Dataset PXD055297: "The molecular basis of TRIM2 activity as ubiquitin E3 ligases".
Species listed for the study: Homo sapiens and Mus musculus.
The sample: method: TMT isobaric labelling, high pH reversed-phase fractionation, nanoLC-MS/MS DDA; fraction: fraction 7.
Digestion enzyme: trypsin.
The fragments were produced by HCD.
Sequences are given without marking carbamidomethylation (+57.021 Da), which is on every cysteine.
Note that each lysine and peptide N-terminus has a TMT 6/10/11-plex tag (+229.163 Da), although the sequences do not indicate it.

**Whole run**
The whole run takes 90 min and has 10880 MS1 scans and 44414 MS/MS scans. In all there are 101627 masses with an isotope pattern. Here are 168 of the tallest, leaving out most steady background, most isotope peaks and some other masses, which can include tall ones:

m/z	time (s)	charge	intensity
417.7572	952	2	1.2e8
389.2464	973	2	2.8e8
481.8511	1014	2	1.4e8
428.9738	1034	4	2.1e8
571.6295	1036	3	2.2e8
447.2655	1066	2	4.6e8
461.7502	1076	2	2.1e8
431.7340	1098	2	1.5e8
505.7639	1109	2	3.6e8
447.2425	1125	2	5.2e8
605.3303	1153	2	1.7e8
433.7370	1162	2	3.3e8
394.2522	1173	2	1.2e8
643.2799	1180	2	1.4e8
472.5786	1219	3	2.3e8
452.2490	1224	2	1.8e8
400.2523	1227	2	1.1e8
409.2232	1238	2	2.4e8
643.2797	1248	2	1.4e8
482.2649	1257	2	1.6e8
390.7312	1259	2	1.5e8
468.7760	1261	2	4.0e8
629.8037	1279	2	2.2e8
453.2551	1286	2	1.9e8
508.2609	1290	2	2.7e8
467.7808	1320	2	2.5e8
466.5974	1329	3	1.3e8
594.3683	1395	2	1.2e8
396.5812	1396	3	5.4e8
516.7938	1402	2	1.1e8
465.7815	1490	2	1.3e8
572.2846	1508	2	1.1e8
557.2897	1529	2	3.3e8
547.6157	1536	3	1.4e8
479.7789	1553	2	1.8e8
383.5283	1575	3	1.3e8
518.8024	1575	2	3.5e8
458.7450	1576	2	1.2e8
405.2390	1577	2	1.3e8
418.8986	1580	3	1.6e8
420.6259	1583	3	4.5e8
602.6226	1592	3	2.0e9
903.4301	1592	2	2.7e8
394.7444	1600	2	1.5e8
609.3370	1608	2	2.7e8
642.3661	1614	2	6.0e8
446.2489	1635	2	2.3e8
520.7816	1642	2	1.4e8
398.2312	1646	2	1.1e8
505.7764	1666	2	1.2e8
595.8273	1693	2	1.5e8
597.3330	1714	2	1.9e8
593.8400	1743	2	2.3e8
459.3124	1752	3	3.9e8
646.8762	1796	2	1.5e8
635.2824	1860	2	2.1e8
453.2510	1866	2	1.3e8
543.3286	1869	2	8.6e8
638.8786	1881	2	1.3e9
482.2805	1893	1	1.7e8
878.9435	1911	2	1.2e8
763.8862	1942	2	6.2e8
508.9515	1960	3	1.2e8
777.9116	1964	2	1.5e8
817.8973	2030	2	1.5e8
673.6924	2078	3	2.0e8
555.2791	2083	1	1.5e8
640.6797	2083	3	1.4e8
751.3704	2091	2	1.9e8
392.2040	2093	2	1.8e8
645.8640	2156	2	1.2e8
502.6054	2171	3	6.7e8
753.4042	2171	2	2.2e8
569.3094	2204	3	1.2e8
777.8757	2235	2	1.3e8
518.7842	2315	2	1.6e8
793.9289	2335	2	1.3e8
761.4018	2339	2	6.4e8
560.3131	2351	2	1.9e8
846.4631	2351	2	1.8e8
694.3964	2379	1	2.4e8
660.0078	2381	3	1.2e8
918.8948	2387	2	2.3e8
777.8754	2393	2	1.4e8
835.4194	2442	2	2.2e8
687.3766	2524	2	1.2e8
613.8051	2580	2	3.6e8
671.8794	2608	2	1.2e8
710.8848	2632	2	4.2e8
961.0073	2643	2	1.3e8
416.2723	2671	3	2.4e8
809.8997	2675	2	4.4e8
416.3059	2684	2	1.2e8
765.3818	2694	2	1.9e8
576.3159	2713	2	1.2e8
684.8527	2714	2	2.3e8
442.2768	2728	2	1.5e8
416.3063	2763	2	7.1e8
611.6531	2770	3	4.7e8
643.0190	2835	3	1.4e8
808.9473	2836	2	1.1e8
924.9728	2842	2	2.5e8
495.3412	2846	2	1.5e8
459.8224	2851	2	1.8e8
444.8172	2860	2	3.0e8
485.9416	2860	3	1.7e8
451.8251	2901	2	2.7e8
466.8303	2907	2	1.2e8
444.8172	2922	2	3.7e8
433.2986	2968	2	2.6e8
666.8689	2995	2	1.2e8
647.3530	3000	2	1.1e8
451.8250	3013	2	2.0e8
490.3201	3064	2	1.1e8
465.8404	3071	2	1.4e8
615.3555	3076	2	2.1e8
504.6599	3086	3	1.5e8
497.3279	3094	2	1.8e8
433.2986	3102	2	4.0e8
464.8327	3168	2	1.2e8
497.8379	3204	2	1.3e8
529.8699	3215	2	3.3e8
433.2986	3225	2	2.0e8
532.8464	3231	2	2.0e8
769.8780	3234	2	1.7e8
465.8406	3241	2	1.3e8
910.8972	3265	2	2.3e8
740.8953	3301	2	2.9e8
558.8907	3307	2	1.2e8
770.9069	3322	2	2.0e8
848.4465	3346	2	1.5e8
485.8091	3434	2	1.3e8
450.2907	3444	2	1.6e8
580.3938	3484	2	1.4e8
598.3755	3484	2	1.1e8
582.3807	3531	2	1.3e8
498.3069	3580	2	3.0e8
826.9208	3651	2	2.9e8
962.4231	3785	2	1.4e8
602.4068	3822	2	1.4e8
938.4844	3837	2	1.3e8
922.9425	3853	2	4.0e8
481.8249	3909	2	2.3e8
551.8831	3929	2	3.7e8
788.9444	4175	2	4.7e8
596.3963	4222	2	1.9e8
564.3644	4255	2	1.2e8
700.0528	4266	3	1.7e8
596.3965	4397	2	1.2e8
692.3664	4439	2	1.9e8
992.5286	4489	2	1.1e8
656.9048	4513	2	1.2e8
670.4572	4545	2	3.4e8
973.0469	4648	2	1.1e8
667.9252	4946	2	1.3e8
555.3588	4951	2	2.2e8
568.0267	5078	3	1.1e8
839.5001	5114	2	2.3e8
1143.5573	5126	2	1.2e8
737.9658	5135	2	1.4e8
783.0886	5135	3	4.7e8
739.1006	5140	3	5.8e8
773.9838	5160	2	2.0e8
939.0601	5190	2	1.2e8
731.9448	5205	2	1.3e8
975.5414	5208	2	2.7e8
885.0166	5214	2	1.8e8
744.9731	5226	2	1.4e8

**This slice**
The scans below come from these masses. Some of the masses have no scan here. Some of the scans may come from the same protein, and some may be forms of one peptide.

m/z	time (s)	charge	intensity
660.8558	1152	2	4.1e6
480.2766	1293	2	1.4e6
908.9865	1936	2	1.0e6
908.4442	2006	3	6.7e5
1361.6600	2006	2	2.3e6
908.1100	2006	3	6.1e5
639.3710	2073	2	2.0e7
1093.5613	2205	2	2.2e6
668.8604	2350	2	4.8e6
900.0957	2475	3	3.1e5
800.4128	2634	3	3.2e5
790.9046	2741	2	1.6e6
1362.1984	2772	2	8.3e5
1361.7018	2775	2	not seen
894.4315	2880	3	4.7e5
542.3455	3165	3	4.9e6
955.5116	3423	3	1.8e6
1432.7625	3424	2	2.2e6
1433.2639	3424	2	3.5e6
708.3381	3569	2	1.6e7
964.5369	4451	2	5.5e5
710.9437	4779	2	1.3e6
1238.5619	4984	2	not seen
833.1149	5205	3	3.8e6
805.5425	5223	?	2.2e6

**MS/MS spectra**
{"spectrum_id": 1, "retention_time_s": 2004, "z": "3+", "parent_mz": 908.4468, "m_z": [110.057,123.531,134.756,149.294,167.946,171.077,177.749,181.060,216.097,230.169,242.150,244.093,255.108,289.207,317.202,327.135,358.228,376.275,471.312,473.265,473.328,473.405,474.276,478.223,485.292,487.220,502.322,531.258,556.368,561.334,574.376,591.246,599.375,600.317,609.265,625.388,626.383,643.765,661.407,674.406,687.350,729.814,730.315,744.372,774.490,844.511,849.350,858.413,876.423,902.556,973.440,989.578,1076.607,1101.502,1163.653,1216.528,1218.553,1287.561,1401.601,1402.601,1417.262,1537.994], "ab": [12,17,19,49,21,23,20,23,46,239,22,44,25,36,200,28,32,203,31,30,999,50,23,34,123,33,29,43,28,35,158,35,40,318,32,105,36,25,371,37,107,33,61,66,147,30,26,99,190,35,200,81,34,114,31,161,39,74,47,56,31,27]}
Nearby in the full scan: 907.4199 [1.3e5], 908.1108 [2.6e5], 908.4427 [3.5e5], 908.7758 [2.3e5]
Labelled peaks:
376.275 y1
473.328 y2
574.376 y3
661.407 y4
774.490 y5
902.556 y6
989.578 y7
1076.607 y8
1163.653 y9
317.202 b1
485.292 b3
600.317 b4
687.350 b5
744.372 b6
858.413 b7
973.440 b8
1101.502 b9
1216.528 b10
1287.561 b11
1401.601 b12
556.368 y3-H2O
289.207 a1
216.097 int. SQ
242.150 int. QL
244.093 int. DQ
230.169 cleaved tag
1402.601 b12 iso1
Peptide call: SPADSGNDQDANGTSSSQLSTPK at M+1, confident, 98%

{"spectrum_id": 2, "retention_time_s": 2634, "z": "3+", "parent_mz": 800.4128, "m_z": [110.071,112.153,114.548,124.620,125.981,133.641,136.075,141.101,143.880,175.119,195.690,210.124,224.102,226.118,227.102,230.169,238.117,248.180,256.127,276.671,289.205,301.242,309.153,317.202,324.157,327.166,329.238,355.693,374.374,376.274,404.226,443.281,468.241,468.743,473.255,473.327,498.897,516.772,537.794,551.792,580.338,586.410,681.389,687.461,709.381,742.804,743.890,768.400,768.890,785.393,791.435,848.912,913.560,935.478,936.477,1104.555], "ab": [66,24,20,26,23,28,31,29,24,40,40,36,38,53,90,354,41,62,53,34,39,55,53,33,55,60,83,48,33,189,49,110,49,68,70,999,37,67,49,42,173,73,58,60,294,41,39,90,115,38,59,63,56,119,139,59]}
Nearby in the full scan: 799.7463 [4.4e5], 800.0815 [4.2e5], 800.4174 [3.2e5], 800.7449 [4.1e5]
Labelled peaks: nothing assigned
Peptide call: unknown

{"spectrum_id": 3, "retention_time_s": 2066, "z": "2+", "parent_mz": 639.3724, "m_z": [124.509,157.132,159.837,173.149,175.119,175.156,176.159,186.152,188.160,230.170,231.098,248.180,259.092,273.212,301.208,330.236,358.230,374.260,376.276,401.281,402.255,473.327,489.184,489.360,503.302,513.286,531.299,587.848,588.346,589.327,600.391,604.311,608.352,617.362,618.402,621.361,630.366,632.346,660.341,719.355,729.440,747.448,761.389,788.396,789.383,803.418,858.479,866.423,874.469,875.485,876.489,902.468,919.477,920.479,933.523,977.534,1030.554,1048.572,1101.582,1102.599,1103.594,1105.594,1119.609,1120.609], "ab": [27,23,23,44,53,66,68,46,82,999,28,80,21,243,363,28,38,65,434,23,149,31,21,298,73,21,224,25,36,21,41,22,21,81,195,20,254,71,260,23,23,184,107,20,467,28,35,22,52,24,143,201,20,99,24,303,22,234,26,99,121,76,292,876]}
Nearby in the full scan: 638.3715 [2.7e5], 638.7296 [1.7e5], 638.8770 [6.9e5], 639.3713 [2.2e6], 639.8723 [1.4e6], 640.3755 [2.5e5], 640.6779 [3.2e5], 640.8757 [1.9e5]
Labelled peaks:
376.276 y1
489.360 y2
618.402 y3
747.448 y4
876.489 y5
977.534 y6
301.208 b1
402.255 b2
531.299 b3
660.341 b4
789.383 b5
902.468 b6
600.391 y3-H2O
729.440 y4-H2O
858.479 y5-H2O
513.286 b3-H2O
273.212 a1
374.260 a2
503.302 a3
632.346 a4
761.389 a5
874.469 a6
630.366 parent-H2O^2+
231.098 int. TE
259.092 int. EE
489.184 int. TEEE
230.170 cleaved tag
Peptide call: ATEEELK, leaning, 70%

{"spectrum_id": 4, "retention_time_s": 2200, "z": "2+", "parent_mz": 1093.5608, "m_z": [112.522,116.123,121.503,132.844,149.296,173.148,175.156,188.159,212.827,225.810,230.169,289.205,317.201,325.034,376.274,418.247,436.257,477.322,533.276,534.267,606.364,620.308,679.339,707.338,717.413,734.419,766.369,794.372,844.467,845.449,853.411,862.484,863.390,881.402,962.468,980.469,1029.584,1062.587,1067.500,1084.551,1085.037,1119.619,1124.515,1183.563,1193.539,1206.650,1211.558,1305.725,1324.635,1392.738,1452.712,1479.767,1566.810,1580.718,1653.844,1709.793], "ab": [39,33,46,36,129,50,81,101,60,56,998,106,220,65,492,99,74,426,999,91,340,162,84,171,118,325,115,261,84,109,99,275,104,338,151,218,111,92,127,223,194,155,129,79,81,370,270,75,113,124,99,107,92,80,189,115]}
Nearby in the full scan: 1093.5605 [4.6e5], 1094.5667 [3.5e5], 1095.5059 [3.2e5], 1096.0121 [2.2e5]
Labelled peaks:
376.274 y1
477.322 y2
606.364 y3
734.419 y4
862.484 y5
1062.587 y7
1119.619 y8
1206.650 y9
1305.725 y10
1392.738 y11
1479.767 y12
1566.810 y13
1653.844 y14
317.201 b1
418.247 b2
533.276 b3
620.308 b4
707.338 b5
794.372 b6
881.402 b7
980.469 b8
1067.500 b9
1124.515 b10
1211.558 b11
1324.635 b12
1452.712 b13
1709.793 b15
844.467 y5-H2O
845.449 y5-NH3
863.390 b7-H2O
962.468 b8-H2O
1193.539 b11-H2O
289.205 a1
679.339 a5
853.411 a7
1183.563 a11
1084.551 parent-H2O^2+
1085.037 parent-NH3^2+
230.169 cleaved tag
Peptide call: STDSSSSVSGSLQQETK, confident, 99%

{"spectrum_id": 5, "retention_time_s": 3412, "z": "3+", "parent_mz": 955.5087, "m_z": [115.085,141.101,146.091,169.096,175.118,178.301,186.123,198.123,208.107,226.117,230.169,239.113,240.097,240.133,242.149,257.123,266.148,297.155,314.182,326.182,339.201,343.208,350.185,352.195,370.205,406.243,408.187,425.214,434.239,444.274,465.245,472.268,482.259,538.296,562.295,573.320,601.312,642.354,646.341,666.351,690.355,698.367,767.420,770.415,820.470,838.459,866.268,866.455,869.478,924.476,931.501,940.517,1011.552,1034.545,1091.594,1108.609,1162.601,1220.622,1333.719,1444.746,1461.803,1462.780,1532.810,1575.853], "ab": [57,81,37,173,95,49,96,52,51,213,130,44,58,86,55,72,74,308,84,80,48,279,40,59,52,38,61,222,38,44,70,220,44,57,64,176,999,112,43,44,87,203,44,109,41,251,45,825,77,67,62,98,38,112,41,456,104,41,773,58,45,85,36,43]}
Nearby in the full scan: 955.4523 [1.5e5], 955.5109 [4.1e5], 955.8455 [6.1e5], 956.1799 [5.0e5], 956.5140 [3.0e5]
Labelled peaks:
175.118 y1
343.208 y3
642.354 y6
770.415 y7
869.478 y8
940.517 y9
1011.552 y10
1108.609 y11
1333.719 y13
472.268 b2
601.312 b3
698.367 b4
866.455 b6
1034.545 b8
1162.601 b9
326.182 y3-NH3
1091.594 y11-NH3
1444.746 y14-NH3
444.274 a2
573.320 a3
838.459 a6
141.101 int. PA-CO
169.096 int. PA
198.123 int. QP-CO
226.117 int. QP
240.133 int. APA
242.149 int. QL
257.123 int. QQ
266.148 int. PPA
297.155 int. PAQ
339.201 int. LQP
370.205 int. QQL
425.214 int. PAQQ
434.239 int. PPAPA
465.245 int. PAPAQ
538.296 int. PAQQL
562.295 int. PPAPAQ
666.351 int. PAQQLQ
230.169 cleaved tag
Peptide call: NQEPPAPAQQLQPQPAAVQGLEPAR, confident, 99%

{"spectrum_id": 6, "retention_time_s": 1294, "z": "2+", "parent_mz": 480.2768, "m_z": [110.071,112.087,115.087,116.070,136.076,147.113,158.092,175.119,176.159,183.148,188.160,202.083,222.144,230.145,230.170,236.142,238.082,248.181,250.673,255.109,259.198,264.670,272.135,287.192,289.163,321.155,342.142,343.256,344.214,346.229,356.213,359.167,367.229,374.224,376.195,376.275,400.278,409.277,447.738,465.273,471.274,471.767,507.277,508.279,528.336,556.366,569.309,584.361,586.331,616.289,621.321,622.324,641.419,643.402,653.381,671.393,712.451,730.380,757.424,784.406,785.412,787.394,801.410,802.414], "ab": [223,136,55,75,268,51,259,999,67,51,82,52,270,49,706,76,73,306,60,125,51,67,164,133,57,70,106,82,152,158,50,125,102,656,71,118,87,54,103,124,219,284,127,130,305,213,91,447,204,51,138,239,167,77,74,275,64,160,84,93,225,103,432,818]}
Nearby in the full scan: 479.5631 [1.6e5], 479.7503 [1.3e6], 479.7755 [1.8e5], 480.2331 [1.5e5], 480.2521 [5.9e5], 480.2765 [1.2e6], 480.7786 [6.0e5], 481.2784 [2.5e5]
Labelled peaks:
175.119 y1
289.163 y2
376.195 y3
586.331 y5
287.192 b1
374.224 b2
471.274 b3
584.361 b4
671.393 b5
158.092 y1-NH3
272.135 y2-NH3
359.167 y3-NH3
569.309 y5-NH3
356.213 b2-H2O
653.381 b5-H2O
259.198 a1
346.229 a2
556.366 a4
643.402 a5
471.767 parent-NH3^2+
112.087 Imm-R-NH3
230.170 cleaved tag
Peptide call: GSPLSNR, confident, 98%

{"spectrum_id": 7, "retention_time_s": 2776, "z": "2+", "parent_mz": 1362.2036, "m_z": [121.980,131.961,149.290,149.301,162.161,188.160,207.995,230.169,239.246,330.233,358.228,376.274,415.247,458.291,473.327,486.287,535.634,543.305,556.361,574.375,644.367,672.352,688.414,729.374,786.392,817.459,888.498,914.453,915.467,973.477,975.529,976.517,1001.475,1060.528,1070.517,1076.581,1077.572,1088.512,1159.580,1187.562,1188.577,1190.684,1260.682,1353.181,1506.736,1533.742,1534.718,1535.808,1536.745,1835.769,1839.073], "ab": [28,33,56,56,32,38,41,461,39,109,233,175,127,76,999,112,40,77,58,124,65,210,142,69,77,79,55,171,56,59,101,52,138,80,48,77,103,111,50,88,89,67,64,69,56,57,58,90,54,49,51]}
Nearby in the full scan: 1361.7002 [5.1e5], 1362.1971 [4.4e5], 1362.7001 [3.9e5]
Labelled peaks:
376.274 y1
473.327 y2
574.375 y3
688.414 y4
817.459 y5
888.498 y6
975.529 y7
1076.581 y8
1260.682 y10
1535.808 y13
358.228 b1
415.247 b2
486.287 b3
543.305 b4
672.352 b5
729.374 b6
786.392 b7
914.453 b8
1001.475 b9
1088.512 b10
1187.562 b11
1533.742 b15
556.361 y3-H2O
1070.517 b10-H2O
330.233 a1
458.291 a3
1159.580 a11
1353.181 parent-NH3^2+
230.169 cleaved tag
Peptide call: QGAGEGGQSSVSSTALTSAENTPK at M+1, confident, 99%

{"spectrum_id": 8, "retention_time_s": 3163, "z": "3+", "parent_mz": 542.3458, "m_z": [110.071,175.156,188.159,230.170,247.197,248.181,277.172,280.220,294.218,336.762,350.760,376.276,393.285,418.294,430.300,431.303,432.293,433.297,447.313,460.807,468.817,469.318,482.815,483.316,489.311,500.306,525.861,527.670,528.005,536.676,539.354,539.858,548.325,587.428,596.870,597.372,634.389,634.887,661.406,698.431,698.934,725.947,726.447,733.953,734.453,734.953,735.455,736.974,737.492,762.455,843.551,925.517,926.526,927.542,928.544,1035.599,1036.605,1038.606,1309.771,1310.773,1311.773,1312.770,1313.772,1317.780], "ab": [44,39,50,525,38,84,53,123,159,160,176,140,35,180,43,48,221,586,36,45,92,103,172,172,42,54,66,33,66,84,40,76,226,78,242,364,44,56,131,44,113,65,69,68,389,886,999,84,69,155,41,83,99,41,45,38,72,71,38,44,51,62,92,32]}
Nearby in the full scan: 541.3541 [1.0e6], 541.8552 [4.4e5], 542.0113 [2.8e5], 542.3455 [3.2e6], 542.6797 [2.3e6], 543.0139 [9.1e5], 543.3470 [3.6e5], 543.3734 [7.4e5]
Labelled peaks:
376.276 y1
433.297 y2
548.325 y3
661.406 y4
762.455 y5
925.517 y6
1038.606 y7
587.428 b1
294.218 b1^2+
350.760 b2^2+
432.293 b3^2+
482.815 b4^2+
539.354 b5^2+
596.870 b6^2+
536.676 parent-NH3^3+
230.170 cleaved tag
483.316 b4^2+ iso1
Peptide call: KLYTLDGK, confident, 99%

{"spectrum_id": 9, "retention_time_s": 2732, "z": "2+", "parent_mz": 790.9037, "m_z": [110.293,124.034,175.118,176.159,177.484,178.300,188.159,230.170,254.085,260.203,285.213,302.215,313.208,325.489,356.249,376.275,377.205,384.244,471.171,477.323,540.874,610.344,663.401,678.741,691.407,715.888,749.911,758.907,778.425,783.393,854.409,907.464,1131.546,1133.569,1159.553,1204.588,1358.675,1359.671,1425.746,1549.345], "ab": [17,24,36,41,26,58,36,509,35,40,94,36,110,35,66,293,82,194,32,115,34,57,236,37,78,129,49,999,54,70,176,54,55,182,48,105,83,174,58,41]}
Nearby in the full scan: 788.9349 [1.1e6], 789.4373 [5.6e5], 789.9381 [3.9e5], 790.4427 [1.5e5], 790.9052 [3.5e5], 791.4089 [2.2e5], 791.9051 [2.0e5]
Labelled peaks:
376.275 y1
477.323 y2
663.401 y3
778.425 y4
907.464 y5
1133.569 y7
1204.588 y8
377.205 b1
384.244 b2-CH4SO
854.409 b6-CH4SO
758.907 parent-CH4SO^2+
471.171 int. PEED
230.170 cleaved tag
Peptide call: M[Oxidation]APEEDWTK, confident, 99%

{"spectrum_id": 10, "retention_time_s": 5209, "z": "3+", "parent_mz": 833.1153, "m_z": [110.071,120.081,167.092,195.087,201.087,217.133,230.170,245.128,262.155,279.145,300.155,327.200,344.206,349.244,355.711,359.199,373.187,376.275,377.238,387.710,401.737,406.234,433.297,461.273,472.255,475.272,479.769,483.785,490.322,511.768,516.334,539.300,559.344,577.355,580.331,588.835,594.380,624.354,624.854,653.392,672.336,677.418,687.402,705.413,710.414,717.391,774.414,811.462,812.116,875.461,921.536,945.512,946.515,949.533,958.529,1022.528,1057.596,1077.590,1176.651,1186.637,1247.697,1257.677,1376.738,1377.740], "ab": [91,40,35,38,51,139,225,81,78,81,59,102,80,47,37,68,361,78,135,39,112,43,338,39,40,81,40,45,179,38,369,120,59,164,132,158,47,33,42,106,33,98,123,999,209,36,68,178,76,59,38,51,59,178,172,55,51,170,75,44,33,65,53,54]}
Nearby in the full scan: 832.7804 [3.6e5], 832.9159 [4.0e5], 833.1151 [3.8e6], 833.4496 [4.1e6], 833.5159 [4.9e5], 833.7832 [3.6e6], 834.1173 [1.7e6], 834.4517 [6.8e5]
Labelled peaks:
376.275 y1
433.297 y2
580.331 y3
717.391 y4
359.199 y4^2+
774.414 y5
387.710 y5^2+
875.461 y6
1022.528 y7
511.768 y7^2+
377.238 b1
490.322 b2
577.355 b3
705.413 b4
949.533 b6
1077.590 b7
1176.651 b8
1247.697 b9
1376.738 b10
516.334 y3-CH4SO
653.392 y4-CH4SO
327.200 y4-CH4SO^2+
710.414 y5-CH4SO
355.711 y5-CH4SO^2+
811.462 y6-CH4SO
958.529 y7-CH4SO
479.769 y7-CH4SO^2+
1057.596 y8-CH4SO
1186.637 y9-CH4SO
1257.677 y10-CH4SO
559.344 b3-H2O
687.402 b4-H2O
349.244 a1
677.418 a4
921.536 a6
167.092 int. GH-CO
195.087 int. GH
201.087 int. AE
217.133 int. PF-CO
245.128 int. PF
300.155 int. VAE
373.187 int. QPF
472.255 int. PFQV
672.336 int. PFQVAE
110.071 Imm-H
120.081 Imm-F
230.170 cleaved tag
1377.740 b10 iso1
Peptide call: FLSQPFQVAEVFTGHM[Oxidation]GK, confident, 99%

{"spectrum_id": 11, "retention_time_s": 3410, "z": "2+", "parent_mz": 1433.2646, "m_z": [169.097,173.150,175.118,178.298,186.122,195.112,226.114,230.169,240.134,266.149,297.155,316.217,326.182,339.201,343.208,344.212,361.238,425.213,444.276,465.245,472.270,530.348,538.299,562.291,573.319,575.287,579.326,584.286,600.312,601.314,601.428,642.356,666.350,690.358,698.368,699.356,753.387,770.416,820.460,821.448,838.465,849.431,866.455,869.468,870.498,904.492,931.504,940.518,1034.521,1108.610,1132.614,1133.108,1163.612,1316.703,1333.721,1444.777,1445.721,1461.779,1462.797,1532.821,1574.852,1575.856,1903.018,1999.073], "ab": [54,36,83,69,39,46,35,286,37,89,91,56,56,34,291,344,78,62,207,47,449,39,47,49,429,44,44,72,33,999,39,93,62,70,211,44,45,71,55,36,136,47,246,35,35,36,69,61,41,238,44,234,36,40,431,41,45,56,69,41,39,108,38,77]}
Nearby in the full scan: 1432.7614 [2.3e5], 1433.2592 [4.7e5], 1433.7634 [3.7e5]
Labelled peaks:
175.118 y1
343.208 y3
642.356 y6
770.416 y7
940.518 y9
1108.610 y11
1333.721 y13
1461.779 y14
1574.852 y15
1999.073 y19
1132.614 y22^2+
344.212 b1
472.270 b2
601.314 b3
698.368 b4
866.455 b6
326.182 y3-NH3
753.387 y7-NH3
1316.703 y13-NH3
584.286 b3-NH3
849.431 b6-NH3
316.217 a1
444.276 a2
573.319 a3
838.465 a6
169.097 int. PA
195.112 int. PP
240.134 int. APA
266.149 int. PPA
297.155 int. PAQ
339.201 int. LQP
425.213 int. PAQQ
465.245 int. PAPAQ
538.299 int. PAQQL
230.169 cleaved tag
1133.108 y22^2+ iso1
1575.856 y15 iso1
Peptide call: NQEPPAPAQQLQPQPAAVQGLEPAR at M+1, confident, 99%

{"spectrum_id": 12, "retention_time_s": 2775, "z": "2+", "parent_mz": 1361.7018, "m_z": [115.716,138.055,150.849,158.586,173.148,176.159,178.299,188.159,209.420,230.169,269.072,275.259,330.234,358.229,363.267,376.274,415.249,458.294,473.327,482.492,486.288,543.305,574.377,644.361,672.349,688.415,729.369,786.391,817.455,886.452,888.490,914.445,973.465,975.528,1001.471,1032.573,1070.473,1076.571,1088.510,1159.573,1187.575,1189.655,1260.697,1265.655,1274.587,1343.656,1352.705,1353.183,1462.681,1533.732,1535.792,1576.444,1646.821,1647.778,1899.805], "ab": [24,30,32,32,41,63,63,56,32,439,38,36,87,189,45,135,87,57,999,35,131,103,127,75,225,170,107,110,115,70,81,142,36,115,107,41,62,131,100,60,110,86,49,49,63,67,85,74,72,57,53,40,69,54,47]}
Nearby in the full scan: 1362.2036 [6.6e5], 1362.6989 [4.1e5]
Labelled peaks:
376.274 y1
473.327 y2
574.377 y3
688.415 y4
817.455 y5
888.490 y6
975.528 y7
1076.571 y8
1189.655 y9
1260.697 y10
1535.792 y13
358.229 b1
415.249 b2
486.288 b3
543.305 b4
672.349 b5
729.369 b6
786.391 b7
914.445 b8
1001.471 b9
1088.510 b10
1187.575 b11
1274.587 b12
1462.681 b14
1533.732 b15
1646.821 b16
1343.656 b13-H2O
330.234 a1
458.294 a3
886.452 a8
1352.705 parent-H2O^2+
1353.183 parent-NH3^2+
230.169 cleaved tag
Peptide call: QGAGEGGQSSVSSTALTSAENTPK, confident, 99%

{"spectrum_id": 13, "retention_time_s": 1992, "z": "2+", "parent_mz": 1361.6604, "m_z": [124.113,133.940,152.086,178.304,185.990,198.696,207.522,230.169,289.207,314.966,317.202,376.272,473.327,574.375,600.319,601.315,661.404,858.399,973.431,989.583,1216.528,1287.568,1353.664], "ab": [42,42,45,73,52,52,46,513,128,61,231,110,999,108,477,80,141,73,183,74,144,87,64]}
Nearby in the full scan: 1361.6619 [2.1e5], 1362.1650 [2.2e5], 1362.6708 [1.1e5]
Labelled peaks:
376.272 y1
473.327 y2
574.375 y3
661.404 y4
989.583 y7
317.202 b1
600.319 b4
973.431 b8
1216.528 b10
1287.568 b11
289.207 a1
230.169 cleaved tag
Peptide call: SPADSGNDQDANGTSSSQLSTPK, confident, 99%

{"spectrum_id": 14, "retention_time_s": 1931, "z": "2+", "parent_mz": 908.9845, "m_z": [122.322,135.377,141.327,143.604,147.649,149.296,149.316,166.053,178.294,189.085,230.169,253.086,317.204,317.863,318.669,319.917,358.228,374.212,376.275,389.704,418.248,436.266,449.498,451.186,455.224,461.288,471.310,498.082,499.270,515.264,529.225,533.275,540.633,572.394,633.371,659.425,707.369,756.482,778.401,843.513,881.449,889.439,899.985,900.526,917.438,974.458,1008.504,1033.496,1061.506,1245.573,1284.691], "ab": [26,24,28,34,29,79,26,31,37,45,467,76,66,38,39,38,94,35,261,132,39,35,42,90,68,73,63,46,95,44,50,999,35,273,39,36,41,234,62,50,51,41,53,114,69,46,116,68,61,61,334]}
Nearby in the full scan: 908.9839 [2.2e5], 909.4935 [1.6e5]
Labelled peaks:
376.275 y1
572.394 y3
659.425 y4
756.482 y5
843.513 y6
900.526 y7
1284.691 y11
317.204 b1
418.248 b2
533.275 b3
917.438 b7
974.458 b8
1245.573 b11
515.264 b3-H2O
889.439 a7
899.985 parent-H2O^2+
529.225 int. PGTEGS
230.169 cleaved tag
Peptide call: STDPGTEGSPSPVK, confident, 99%

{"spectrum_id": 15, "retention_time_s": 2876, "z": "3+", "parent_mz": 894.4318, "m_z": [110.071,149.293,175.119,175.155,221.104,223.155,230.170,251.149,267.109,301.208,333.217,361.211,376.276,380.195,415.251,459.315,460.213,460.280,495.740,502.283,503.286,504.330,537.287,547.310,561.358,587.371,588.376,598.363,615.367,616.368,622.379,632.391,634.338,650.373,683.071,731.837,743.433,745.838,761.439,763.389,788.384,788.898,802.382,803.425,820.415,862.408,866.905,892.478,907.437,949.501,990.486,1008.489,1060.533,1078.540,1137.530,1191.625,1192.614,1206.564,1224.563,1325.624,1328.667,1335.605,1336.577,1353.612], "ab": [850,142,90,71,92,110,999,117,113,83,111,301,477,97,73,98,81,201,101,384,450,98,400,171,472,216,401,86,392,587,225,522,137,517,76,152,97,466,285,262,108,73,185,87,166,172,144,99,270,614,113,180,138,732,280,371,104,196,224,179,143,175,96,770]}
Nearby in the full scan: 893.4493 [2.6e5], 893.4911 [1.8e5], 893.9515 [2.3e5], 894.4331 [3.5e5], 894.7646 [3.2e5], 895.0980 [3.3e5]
Labelled peaks:
376.276 y1
504.330 y2
561.358 y3
632.391 y4
761.439 y5
892.478 y6
949.501 y7
1078.540 y8
1191.625 y9
1328.667 y10
361.211 b1
460.280 b2
547.310 b3
634.338 b4
763.389 b5
820.415 b6
907.437 b7
1008.489 b8
1137.530 b9
1224.563 b10
1353.612 b11
745.838 b12^2+
802.382 b13^2+
866.905 b14^2+
615.367 y4-NH3
743.433 y5-H2O
1060.533 y8-H2O
990.486 b8-H2O
1206.564 b10-H2O
1335.605 b11-H2O
333.217 a1
223.155 int. HL-CO
251.149 int. HL
267.109 int. EH
380.195 int. EHL
110.071 Imm-H
230.170 cleaved tag
Peptide call: MVSSEGSTESEHLEGMEAGQK, confident, 99%

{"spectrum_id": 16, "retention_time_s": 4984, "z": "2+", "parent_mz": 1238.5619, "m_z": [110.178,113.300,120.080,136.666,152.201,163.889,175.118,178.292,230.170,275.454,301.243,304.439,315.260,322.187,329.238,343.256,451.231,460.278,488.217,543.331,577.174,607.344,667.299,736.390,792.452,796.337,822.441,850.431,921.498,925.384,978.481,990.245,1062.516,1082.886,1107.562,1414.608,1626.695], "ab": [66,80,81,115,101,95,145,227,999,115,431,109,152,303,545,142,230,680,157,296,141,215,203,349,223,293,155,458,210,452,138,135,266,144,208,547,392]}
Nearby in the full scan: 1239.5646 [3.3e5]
Labelled peaks:
175.118 y1
322.187 y2
451.231 y3
667.299 y5
796.337 y6
925.384 y7
1414.608 y11
1626.695 y13
329.238 b1
460.278 b2
607.344 b3
736.390 b4
850.431 b5
1062.516 b7
301.243 a1
822.441 a5
120.080 Imm-F
230.170 cleaved tag
Peptide call: VMFENPDFQVDEESEEFR, confident, 99%

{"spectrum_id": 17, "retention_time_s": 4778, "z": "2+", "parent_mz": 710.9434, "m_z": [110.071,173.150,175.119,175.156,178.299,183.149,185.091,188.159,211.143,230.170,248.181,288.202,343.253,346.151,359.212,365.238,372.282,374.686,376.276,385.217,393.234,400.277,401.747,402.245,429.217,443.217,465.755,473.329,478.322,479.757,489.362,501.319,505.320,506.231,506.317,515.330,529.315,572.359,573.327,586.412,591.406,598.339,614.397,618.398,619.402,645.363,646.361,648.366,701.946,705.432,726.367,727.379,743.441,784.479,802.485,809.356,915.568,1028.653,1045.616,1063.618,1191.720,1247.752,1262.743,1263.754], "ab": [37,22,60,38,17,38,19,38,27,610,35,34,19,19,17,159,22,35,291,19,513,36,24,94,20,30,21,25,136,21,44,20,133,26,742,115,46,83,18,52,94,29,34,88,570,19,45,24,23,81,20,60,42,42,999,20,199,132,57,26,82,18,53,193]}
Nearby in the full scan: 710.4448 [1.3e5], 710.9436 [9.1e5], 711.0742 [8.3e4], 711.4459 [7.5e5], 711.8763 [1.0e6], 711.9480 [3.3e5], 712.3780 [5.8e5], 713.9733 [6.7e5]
Labelled peaks:
376.276 y1
505.320 y2
618.398 y3
705.432 y4
802.485 y5
401.747 y5^2+
915.568 y6
1028.653 y7
393.234 b1
506.317 b2
619.402 b3
1045.616 b7
784.479 y5-H2O
365.238 a1
478.322 a2
591.406 a3
701.946 parent-H2O^2+
183.149 int. LP-CO
185.091 int. PS
211.143 int. LP
230.170 cleaved tag
Peptide call: YLLPSLEK, confident, 99%

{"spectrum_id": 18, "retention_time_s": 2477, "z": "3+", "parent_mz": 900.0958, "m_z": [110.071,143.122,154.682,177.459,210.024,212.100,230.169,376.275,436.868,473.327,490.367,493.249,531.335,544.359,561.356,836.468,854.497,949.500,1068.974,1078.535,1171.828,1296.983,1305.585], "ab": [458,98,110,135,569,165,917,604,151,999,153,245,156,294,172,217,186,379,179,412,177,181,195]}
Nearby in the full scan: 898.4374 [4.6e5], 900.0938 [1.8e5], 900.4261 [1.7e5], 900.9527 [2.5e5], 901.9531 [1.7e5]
Labelled peaks:
376.275 y1
561.356 y3
949.500 y7
1078.535 y8
1068.974 b18^2+
110.071 Imm-H
230.169 cleaved tag
Peptide call: M[Oxidation]VSSEGSTESEHLEGMEAGQK at M+1, tentative, 60%

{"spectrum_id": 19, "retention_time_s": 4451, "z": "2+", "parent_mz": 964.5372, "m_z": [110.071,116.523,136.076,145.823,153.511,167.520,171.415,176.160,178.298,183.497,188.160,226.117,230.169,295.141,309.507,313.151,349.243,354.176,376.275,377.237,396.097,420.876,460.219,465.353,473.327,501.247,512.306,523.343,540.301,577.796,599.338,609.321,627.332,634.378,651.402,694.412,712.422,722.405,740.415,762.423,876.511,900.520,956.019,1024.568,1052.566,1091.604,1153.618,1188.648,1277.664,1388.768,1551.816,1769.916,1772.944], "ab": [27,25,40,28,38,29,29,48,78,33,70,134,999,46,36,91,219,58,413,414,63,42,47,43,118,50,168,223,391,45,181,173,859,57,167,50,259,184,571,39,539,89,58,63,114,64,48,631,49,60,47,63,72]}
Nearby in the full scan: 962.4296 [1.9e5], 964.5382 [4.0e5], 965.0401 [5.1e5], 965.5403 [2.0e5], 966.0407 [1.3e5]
Labelled peaks:
376.275 y1
523.343 y2
651.402 y3
876.511 y5
1091.604 y7
1188.648 y8
1388.768 y10
377.237 b1
540.301 b2
627.332 b3
740.415 b4
1052.566 b7
1277.664 b9
634.378 y3-NH3
609.321 b3-H2O
722.405 b4-H2O
349.243 a1
512.306 a2
599.338 a3
712.422 a4
1024.568 a7
956.019 parent-NH3^2+
226.117 int. PQ
295.141 int. PQS-H2O
313.151 int. PQS
354.176 int. PQQ
501.247 int. PQQF
136.076 Imm-Y
230.169 cleaved tag
Peptide call: FYSLPQSPQQFK, confident, 99%

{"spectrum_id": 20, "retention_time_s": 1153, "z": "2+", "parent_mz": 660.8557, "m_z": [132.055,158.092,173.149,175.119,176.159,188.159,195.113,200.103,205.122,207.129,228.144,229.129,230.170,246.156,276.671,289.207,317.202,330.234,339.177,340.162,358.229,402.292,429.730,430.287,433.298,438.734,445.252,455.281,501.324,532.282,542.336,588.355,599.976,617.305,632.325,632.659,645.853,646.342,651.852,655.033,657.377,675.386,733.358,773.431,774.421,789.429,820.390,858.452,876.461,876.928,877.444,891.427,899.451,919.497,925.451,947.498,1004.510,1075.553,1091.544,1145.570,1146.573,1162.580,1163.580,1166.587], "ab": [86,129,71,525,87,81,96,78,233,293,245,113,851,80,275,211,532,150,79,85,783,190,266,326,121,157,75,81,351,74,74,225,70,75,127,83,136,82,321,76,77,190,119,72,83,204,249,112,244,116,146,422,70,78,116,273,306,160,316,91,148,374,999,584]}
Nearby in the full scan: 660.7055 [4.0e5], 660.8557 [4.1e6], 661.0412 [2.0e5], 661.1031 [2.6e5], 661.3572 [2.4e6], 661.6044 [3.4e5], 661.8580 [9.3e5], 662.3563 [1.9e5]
Labelled peaks:
175.119 y1
246.156 y2
445.252 y4
532.282 y5
733.358 y7
820.390 y8
891.427 y9
1004.510 y10
317.202 b1
430.287 b2
501.324 b3
588.355 b4
675.386 b5
789.429 b6
876.461 b7
947.498 b8
1075.553 b9
158.092 y1-NH3
228.144 y2-H2O
229.129 y2-NH3
657.377 b5-H2O
858.452 b7-H2O
289.207 a1
402.292 a2
919.497 a8
651.852 parent-H2O^2+
200.103 int. AQ
230.170 cleaved tag
Peptide call: SLASSNSAQAR, confident, 99%

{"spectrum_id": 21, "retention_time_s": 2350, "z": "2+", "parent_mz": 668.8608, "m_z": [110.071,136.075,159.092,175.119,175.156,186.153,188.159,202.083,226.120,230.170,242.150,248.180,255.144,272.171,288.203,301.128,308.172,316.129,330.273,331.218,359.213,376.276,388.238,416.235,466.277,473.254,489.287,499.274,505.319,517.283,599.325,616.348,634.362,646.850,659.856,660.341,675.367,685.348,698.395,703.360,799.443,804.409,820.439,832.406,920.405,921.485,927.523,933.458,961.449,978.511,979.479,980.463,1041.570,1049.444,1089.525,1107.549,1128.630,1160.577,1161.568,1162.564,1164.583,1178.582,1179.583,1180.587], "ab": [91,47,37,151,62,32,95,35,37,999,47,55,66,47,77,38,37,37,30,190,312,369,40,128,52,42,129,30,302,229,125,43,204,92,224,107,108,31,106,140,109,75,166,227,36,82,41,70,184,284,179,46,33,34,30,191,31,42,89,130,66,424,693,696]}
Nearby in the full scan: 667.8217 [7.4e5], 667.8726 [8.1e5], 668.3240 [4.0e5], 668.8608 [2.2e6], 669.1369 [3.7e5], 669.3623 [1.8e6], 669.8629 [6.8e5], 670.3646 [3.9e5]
Labelled peaks:
376.276 y1
505.319 y2
634.362 y3
820.439 y4
921.485 y5
978.511 y6
359.213 b1
416.235 b2
517.283 b3
703.360 b4
832.406 b5
961.449 b6
616.348 y3-H2O
499.274 b3-H2O
685.348 b4-H2O
331.218 a1
388.238 a2
489.287 a3
675.367 a4
804.409 a5
933.458 a6
659.856 parent-H2O^2+
159.092 Imm-W
230.170 cleaved tag
Peptide call: EGTWEEK, confident, 99%

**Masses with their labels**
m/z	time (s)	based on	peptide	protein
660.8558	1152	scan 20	SLASSNSAQAR	Dcx
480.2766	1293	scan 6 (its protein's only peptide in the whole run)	GSPLSNR	Vrk3 (rests on one peptide)
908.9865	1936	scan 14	STDPGTEGSPSPVK	Zfp646
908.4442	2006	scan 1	SPADSGNDQDANGTSSSQLSTPK at M+1	Dcx
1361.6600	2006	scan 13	SPADSGNDQDANGTSSSQLSTPK	Dcx
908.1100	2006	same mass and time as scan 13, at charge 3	SPADSGNDQDANGTSSSQLSTPK	Dcx
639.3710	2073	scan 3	ATEEELK (uncertain)	-
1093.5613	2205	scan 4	STDSSSSVSGSLQQETK	Caap1
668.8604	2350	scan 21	EGTWEEK	Pofut2
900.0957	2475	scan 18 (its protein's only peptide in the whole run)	M[Oxidation]VSSEGSTESEHLEGMEAGQK at M+1 (uncertain)	Ppfia2, if the peptide is right (rests on one peptide)
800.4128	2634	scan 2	no label	-
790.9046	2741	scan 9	M[Oxidation]APEEDWTK	Pofut2
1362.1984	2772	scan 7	QGAGEGGQSSVSSTALTSAENTPK at M+1	Zfp646
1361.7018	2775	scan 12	QGAGEGGQSSVSSTALTSAENTPK	Zfp646
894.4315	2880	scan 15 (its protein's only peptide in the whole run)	MVSSEGSTESEHLEGMEAGQK	Ppfia2 (rests on one peptide)
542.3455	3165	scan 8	KLYTLDGK	Dcx
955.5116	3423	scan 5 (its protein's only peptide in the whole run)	NQEPPAPAQQLQPQPAAVQGLEPAR	Tmem165 (rests on one peptide)
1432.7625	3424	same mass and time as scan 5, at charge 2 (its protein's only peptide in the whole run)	NQEPPAPAQQLQPQPAAVQGLEPAR	Tmem165 (rests on one peptide)
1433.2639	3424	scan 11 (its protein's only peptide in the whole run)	NQEPPAPAQQLQPQPAAVQGLEPAR at M+1	Tmem165 (rests on one peptide)
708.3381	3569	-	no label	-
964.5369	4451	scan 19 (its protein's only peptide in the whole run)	FYSLPQSPQQFK	Dars2 (rests on one peptide)
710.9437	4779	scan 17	YLLPSLEK	Caap1
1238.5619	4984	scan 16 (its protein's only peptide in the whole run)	VMFENPDFQVDEESEEFR	Nol10 (rests on one peptide)
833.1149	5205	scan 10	FLSQPFQVAEVFTGHM[Oxidation]GK	Atp5f1b
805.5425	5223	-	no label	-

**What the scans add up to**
- Scans 1, 8, 13 and 20: 3 peptides of Neuronal migration protein doublecortin (Dcx, O88809). These scans cover residues 161-171, 227-234 and 306-328 of its 366 residues.
- Scans 4 and 17: 2 peptides of Caspase activity and apoptosis inhibitor 1 (Caap1, Q8VDY9). These scans cover residues 68-92 of its 356 residues.
- Scans 7, 12 and 14: 2 peptides of Zinc finger protein 646 (Zfp646, Q6NV66). These scans cover residues 420-443 and 513-526 of its 1788 residues.
- Scans 9 and 21: 2 peptides of GDP-fucose protein O-fucosyltransferase 2 (Pofut2, Q8VHI3). These scans cover residues 149-155 and 267-275 of its 429 residues.